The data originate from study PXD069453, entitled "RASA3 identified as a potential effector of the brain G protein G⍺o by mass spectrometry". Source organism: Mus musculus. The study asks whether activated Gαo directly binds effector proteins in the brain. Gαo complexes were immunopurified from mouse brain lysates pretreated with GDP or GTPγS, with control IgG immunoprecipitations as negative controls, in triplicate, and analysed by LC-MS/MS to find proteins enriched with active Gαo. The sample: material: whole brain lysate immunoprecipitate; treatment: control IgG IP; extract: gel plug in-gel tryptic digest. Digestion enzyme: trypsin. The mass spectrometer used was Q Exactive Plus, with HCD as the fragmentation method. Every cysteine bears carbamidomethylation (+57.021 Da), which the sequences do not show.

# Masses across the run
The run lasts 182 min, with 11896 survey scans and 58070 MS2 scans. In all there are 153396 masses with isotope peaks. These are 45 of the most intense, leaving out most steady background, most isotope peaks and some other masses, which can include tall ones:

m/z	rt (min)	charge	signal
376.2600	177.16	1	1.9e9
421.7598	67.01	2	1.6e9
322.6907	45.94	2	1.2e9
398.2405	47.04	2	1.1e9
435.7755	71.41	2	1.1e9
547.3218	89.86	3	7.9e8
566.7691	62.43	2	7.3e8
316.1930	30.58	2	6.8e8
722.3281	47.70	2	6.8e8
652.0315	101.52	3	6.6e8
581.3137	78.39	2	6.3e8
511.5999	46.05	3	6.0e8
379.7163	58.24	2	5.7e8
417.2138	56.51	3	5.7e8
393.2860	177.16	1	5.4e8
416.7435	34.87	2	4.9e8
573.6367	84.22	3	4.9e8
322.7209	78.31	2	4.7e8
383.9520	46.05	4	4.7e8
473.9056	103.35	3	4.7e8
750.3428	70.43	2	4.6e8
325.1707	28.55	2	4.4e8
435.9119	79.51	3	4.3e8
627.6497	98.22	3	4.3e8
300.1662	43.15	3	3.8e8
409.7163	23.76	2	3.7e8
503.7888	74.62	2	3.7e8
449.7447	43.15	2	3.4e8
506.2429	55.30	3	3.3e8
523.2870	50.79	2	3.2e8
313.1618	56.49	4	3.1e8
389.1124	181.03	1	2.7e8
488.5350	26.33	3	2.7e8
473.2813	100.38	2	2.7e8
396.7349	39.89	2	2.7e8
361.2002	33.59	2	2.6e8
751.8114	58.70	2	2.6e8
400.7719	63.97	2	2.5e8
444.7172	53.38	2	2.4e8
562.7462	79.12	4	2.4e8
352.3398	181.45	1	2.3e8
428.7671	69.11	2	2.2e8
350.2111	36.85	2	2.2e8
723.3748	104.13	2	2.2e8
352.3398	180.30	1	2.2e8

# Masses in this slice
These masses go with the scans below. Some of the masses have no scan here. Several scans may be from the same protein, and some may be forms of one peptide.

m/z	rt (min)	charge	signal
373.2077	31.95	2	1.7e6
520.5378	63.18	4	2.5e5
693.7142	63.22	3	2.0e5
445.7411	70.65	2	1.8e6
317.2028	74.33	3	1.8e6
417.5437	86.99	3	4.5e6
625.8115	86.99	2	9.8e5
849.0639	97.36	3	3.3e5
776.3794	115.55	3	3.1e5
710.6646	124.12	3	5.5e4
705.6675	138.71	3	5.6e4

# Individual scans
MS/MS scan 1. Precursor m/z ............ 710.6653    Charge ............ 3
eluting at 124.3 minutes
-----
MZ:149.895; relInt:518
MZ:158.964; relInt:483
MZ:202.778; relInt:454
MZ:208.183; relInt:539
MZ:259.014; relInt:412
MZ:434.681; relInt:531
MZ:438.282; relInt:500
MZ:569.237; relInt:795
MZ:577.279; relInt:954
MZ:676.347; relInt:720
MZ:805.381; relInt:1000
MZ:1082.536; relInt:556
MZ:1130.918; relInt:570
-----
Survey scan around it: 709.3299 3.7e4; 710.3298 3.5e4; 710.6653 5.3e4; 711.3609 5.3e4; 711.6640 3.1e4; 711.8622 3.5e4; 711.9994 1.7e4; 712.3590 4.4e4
Peak identities: 569.237 b5+; 577.279 y4+; 676.347 y5+; 805.381 y6+
First choice: CPDPVPM[Oxidation]EPSVVEVICER picked at isotope +1 (uncertain)
From: Vacuolar protein sorting-associated protein 51 homolog (Vps51, Q3UVL4), if the peptide is right

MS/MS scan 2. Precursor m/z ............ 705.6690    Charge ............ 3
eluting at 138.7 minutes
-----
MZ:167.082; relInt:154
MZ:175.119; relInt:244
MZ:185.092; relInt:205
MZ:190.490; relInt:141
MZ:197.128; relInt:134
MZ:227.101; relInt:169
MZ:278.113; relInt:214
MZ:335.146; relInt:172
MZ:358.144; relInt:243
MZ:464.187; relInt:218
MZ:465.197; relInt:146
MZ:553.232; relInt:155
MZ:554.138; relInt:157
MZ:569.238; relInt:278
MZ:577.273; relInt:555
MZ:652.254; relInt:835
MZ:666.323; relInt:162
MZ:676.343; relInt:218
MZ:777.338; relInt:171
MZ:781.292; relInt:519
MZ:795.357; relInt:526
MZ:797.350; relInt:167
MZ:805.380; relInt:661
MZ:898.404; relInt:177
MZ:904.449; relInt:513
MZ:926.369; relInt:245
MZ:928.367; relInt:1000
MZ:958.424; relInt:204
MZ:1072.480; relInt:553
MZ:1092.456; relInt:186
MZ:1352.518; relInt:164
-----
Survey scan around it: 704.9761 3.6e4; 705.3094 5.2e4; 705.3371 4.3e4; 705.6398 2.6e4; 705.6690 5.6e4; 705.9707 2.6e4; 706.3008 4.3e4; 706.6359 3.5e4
Peak identities: 175.119 y1+; 358.144 PME internal; 464.187 y3+; 569.238 b5+; 577.273 y4+; 676.343 y5+; 805.380 y6+; 904.449 y7+; 926.369 b8+; 1092.456 b10-H2O+
First choice: CPDPVPMEPSVVEVICER picked at isotope +2 (probable)
From: Vacuolar protein sorting-associated protein 51 homolog (Vps51, Q3UVL4)

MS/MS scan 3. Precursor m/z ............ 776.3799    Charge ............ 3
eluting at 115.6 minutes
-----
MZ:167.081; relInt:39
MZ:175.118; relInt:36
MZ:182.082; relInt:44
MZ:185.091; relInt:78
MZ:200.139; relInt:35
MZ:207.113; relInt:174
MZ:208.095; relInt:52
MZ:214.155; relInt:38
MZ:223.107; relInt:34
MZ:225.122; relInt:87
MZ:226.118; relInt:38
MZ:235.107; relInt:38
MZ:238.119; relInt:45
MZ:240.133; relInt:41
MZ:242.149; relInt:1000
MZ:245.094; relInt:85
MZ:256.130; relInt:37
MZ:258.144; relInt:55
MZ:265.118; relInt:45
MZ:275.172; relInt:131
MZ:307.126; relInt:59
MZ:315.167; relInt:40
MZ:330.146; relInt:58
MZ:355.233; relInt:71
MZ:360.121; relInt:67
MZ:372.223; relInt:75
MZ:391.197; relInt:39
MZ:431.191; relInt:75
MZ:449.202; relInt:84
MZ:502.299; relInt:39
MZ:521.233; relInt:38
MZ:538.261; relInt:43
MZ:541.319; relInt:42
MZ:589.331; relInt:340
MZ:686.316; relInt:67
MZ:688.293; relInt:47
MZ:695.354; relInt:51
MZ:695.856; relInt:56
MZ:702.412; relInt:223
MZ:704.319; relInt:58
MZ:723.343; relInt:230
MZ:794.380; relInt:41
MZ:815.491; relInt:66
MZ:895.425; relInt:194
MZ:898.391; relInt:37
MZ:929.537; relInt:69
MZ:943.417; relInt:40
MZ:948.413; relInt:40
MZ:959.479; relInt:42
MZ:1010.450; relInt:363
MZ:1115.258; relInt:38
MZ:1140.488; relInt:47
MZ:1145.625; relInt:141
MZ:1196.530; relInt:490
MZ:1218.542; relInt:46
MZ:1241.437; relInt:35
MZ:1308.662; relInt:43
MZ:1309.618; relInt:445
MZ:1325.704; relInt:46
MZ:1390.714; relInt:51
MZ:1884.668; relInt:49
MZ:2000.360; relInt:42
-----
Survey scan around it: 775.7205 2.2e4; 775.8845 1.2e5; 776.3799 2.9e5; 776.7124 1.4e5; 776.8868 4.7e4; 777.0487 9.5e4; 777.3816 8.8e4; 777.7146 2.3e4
Peak identities: 207.113 a2+; 235.107 b2+; 238.119 APS-H2O internal; 256.130 APS internal; 258.144 y2-NH3+; 275.172 y2+; 315.167 LSN internal; 360.121 PM[Oxidation]D internal; 449.202 PSYT internal; 502.299 y4+; 589.331 y5+; 688.293 PM[Oxidation]DTNL internal; 695.354 y12++; 695.856 y12++ isotope; 702.412 y6+; 815.491 y7+; 929.537 y8+; 1145.625 y10+; 1325.704 y12-CH4SO+
First choice: YAPSYTPSAPM[Oxidation]DTNLLSNIQK (probable)
From: Vacuolar protein sorting-associated protein 51 homolog (Vps51, Q3UVL4)

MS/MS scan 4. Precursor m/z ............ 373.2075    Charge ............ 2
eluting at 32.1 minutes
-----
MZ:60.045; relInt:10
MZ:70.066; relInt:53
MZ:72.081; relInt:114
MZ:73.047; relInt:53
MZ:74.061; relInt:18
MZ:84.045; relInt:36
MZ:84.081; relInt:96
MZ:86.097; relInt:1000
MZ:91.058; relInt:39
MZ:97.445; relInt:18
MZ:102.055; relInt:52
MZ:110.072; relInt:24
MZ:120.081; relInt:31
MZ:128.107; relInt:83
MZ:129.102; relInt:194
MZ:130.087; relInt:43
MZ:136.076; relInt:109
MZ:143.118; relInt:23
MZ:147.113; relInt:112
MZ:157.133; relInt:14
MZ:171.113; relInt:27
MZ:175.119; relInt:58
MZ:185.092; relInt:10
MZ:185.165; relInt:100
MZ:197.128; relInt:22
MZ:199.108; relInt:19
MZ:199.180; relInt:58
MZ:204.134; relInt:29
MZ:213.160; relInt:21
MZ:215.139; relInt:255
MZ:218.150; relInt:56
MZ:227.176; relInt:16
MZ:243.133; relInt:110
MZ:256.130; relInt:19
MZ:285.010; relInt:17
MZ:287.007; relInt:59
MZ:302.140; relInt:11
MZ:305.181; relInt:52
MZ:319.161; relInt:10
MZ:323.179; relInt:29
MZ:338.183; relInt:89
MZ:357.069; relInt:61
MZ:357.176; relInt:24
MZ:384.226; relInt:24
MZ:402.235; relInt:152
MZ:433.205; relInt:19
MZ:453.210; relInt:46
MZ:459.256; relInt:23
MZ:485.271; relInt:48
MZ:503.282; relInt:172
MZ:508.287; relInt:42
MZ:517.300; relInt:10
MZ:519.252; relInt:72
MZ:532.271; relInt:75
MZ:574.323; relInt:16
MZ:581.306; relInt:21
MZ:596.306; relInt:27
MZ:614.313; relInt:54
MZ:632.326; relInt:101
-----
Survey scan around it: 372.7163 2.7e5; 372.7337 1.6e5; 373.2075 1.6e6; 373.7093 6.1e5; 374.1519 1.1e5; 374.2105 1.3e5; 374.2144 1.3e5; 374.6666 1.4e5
Peak identities: 60.045 imm(S); 70.066 imm(P); 74.061 imm(T); 84.045 imm(E-H2O); 84.081 imm(K-NH3); 86.097 imm(L/I); 102.055 imm(E); 129.102 y1-H2O+; 130.087 y1-NH3+; 147.113 y1+; 171.113 TP-CO internal; 185.092 PS internal; 199.108 TP internal; 215.139 a2+; 218.150 y2+; 243.133 b2+; 256.130 PSA internal; 305.181 y3+; 357.176 TPSA internal; 384.226 y4-H2O+; 402.235 y4+; 485.271 y5-H2O+; 503.282 y5+; 614.313 y6-H2O+; 632.326 y6+
First choice: LETPSAK (secure)
From: Long-chain specific acyl-CoA dehydrogenase, mitochondrial (Acadl, P51174)

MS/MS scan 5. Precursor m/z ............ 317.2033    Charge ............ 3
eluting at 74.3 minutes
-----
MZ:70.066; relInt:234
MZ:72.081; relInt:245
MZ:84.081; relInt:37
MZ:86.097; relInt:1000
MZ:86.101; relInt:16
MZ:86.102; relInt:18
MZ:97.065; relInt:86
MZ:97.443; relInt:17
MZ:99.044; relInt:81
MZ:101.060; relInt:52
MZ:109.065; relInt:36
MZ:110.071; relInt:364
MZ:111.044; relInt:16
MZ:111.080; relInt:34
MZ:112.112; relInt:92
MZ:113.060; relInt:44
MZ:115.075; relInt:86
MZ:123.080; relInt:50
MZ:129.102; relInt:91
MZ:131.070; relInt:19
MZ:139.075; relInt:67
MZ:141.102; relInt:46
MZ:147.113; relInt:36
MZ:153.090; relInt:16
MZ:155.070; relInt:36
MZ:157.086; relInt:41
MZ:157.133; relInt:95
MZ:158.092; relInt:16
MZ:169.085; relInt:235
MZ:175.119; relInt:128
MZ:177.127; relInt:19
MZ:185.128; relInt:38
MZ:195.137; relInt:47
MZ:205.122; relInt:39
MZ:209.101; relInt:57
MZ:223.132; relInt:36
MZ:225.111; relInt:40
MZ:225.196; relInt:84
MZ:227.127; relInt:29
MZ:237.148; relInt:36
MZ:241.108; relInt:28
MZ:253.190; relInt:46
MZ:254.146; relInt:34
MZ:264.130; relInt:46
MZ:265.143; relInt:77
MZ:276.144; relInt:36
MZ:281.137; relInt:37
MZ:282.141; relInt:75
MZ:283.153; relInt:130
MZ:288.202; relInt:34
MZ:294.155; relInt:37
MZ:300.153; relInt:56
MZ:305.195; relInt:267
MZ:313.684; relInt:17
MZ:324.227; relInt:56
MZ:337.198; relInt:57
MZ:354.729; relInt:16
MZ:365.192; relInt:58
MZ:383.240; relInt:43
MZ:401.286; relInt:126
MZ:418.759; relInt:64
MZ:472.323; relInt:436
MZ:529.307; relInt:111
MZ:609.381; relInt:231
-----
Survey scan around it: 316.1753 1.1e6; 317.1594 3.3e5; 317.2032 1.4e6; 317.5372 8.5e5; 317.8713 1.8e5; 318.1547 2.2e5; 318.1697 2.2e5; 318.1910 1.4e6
Peak identities: 72.081 imm(V); 86.097 imm(L/I); 110.071 imm(H); 157.133 a2+; 158.092 y1-NH3+; 175.119 y1+; 185.128 b2+; 209.101 HA internal; 288.202 y2+; 294.155 GVH internal; 305.195 y5++; 354.729 y6++; 365.192 AGVH internal; 383.240 y7++; 401.286 y3+; 418.759 y8++; 472.323 y4+; 609.381 y5+
First choice: LAGVHALLR (secure)
From: Vacuolar protein sorting-associated protein 51 homolog (Vps51, Q3UVL4)

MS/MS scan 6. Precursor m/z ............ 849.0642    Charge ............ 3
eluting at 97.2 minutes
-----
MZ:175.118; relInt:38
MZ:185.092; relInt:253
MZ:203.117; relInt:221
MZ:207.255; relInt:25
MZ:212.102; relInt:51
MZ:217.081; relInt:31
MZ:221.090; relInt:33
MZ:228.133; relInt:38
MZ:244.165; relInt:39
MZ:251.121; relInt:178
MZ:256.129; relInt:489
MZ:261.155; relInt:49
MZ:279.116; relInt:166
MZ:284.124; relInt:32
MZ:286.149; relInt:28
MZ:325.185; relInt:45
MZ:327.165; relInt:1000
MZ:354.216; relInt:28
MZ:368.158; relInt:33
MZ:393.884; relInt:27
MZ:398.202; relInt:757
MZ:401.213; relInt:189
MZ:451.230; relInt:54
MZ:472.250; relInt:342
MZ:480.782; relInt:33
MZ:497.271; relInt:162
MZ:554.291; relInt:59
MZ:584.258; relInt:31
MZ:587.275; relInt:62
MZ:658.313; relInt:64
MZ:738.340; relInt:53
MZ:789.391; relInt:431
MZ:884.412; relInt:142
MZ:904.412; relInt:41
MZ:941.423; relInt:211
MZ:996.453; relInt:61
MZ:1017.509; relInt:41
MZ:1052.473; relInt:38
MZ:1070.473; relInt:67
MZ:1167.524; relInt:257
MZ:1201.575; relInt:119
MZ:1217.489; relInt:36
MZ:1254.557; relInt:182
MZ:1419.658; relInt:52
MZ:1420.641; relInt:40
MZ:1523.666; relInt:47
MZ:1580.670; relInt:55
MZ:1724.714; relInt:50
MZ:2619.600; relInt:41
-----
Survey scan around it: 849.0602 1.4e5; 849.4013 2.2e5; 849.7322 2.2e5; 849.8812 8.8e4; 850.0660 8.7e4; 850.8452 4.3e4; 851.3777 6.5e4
Peak identities: 175.118 y1+; 185.092 b2+; 212.102 GPG internal; 228.133 a3+; 256.129 b3+; 284.124 PEG internal; 286.149 y2-H2O+; 325.185 AVGP internal; 327.165 b4+; 398.202 b5+; 401.213 y3+; 472.250 y4+; 497.271 b6+; 554.291 b7+; 587.275 y5+; 658.313 y6+; 884.412 y8+; 941.423 y9+; 996.453 y21++; 1070.473 y10+; 1167.524 y11+; 1254.557 y12+; 1523.666 y15+; 1580.670 y16+
First choice: [Acetyl]-AAAAAVGPGLGSGPGDSPEGPEADAPER (secure)
From: Vacuolar protein sorting-associated protein 51 homolog (Vps51, Q3UVL4)

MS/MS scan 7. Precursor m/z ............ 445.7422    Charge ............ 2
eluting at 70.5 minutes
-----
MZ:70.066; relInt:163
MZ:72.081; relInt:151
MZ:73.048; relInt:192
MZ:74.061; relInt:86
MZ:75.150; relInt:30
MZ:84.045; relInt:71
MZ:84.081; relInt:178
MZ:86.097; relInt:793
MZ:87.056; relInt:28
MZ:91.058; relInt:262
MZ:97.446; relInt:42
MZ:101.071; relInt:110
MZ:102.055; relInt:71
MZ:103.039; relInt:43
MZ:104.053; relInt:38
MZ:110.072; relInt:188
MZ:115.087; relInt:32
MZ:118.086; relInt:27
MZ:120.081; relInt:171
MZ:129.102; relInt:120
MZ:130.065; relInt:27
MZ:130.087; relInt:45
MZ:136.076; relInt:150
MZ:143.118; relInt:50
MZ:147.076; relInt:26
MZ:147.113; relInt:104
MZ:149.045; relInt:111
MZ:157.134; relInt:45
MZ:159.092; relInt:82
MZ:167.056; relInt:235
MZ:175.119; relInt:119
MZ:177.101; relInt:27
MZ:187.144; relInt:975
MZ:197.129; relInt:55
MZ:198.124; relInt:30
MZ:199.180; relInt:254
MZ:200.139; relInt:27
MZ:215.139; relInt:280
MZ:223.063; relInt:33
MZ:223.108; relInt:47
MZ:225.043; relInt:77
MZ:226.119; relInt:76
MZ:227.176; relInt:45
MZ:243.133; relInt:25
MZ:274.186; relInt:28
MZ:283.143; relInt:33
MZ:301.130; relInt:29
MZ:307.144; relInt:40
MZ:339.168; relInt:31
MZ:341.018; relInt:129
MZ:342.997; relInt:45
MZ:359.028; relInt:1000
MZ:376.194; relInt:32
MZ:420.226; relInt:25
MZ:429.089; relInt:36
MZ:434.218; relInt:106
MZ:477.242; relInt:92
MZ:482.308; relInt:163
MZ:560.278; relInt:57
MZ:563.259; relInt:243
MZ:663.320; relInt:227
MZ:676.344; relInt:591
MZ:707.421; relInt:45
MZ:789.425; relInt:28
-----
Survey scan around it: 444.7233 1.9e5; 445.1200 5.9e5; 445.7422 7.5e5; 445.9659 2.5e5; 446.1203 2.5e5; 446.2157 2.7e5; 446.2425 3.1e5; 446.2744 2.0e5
Peak identities: 72.081 imm(V); 74.061 a1+; 84.045 imm(E-H2O); 86.097 imm(L/I); 102.055 imm(E); 175.119 y1+; 187.144 a2+; 197.129 b2-H2O+; 215.139 b2+; 274.186 y2+; 434.218 y3+; 563.259 y4+; 676.344 y5+; 789.425 y6+
First choice: TLLECVR (secure)
From: Vacuolar protein sorting-associated protein 51 homolog (Vps51, Q3UVL4)

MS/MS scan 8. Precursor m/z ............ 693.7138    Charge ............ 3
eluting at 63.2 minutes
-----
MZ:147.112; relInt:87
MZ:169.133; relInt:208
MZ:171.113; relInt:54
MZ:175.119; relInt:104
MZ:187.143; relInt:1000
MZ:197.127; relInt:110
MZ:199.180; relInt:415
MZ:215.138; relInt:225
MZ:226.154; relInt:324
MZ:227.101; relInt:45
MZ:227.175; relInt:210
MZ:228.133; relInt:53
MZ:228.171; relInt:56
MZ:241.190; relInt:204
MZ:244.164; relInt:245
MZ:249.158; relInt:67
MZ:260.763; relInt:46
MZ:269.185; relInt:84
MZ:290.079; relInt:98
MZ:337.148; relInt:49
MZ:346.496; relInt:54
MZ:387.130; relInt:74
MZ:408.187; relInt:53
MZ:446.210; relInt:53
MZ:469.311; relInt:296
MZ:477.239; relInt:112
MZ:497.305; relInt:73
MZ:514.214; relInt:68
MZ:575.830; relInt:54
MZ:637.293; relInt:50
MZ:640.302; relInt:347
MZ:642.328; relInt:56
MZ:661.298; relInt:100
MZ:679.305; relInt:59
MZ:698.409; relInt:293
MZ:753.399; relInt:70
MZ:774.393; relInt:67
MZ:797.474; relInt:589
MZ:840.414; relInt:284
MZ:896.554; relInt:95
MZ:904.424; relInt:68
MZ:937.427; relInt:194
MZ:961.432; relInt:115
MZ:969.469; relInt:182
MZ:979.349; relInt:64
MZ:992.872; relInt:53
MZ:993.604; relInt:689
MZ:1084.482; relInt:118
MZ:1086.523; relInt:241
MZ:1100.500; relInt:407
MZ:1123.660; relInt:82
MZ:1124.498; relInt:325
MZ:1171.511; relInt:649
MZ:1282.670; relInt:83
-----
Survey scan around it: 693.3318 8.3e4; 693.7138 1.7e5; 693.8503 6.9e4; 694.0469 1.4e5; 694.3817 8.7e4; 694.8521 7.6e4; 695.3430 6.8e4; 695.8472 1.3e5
Peak identities: 147.112 y1+; 226.154 y2-H2O+; 228.171 b2+; 244.164 y2+; 387.130 CEP internal; 469.311 y4+; 497.305 y9++; 698.409 y6+; 797.474 y7+; 896.554 y8+; 993.604 y9+; 1086.523 b9+
First choice: VKELNNVCEPVVTQPKPK (probable)
From: Heat shock protein 105 kDa (Hsph1, Q61699)

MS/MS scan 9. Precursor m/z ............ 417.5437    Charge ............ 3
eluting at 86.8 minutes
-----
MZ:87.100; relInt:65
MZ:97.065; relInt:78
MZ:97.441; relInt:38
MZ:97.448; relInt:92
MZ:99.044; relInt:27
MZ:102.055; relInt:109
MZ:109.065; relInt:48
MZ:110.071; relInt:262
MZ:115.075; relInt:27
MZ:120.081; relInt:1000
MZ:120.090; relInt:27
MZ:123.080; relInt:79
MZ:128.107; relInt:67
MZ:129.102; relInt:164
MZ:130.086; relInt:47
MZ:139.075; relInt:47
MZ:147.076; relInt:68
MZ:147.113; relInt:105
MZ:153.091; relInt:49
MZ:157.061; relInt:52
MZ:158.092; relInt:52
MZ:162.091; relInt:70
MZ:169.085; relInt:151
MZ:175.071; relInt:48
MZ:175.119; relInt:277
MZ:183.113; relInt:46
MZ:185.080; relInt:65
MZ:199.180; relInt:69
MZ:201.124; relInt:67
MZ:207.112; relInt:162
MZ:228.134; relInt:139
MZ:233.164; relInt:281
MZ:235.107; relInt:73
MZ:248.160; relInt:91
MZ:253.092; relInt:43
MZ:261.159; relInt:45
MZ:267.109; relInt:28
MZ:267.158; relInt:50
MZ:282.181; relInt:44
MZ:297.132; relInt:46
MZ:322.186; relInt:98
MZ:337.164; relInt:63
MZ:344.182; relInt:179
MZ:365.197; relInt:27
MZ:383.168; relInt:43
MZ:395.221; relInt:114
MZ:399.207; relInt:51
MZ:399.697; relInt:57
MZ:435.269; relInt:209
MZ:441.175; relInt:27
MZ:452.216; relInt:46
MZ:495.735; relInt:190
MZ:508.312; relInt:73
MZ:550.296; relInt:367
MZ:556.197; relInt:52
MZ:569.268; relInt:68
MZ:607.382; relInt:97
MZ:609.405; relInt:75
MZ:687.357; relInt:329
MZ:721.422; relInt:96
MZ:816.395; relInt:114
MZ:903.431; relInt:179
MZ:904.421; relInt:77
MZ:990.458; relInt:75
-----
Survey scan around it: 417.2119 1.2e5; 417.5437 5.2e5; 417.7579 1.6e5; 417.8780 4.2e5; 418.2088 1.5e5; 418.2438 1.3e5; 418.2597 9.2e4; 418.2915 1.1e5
Peak identities: 102.055 imm(E); 110.071 imm(H); 120.081 imm(F); 147.076 SS-CO internal; 157.061 SS-H2O internal; 158.092 y1-NH3+; 175.071 SS internal; 175.119 y1+; 207.112 FS-CO internal; 233.164 a2+; 235.107 FS internal; 253.092 HD internal; 261.159 b2+; 267.109 EH internal; 322.186 y2+; 344.182 y5++; 399.697 y6-H2O++; 435.269 y3+; 441.175 SSEH internal; 452.216 y7++; 495.735 y8++; 550.296 y4+; 569.268 y9++; 687.357 y5+; 816.395 y6+; 903.431 y7+; 990.458 y8+
First choice: IFSSEHDIFR (secure)
From: Long-chain specific acyl-CoA dehydrogenase, mitochondrial (Acadl, P51174)

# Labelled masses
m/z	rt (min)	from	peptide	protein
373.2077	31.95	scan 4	LETPSAK	Acadl
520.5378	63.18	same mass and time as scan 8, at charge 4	VKELNNVCEPVVTQPKPK	Hsph1
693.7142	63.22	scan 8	VKELNNVCEPVVTQPKPK	Hsph1
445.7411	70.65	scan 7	TLLECVR	Vps51
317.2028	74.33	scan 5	LAGVHALLR	Vps51
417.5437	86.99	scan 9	IFSSEHDIFR	Acadl
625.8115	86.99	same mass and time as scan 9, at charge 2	IFSSEHDIFR	Acadl
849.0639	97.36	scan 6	[Acetyl]-AAAAAVGPGLGSGPGDSPEGPEADAPER	Vps51
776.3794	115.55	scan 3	YAPSYTPSAPM[Oxidation]DTNLLSNIQK	Vps51
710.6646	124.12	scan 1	CPDPVPM[Oxidation]EPSVVEVICER picked at isotope +1 (uncertain)	Vps51, if the peptide is right
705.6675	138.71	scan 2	CPDPVPMEPSVVEVICER picked at isotope +2	Vps51

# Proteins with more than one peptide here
- Scans 2, 3, 5, 6 and 7: 5 peptides of Vacuolar protein sorting-associated protein 51 homolog (Vps51, Q3UVL4). These scans cover residues 2-29, 167-175, 660-680, 710-716 and 764-781 of its 782 residues. Scan 1 may belong here too.
- Scans 4 and 9: 2 peptides of Long-chain specific acyl-CoA dehydrogenase, mitochondrial (Acadl, P51174). These scans cover residues 36-42 and 52-61 of its 430 residues.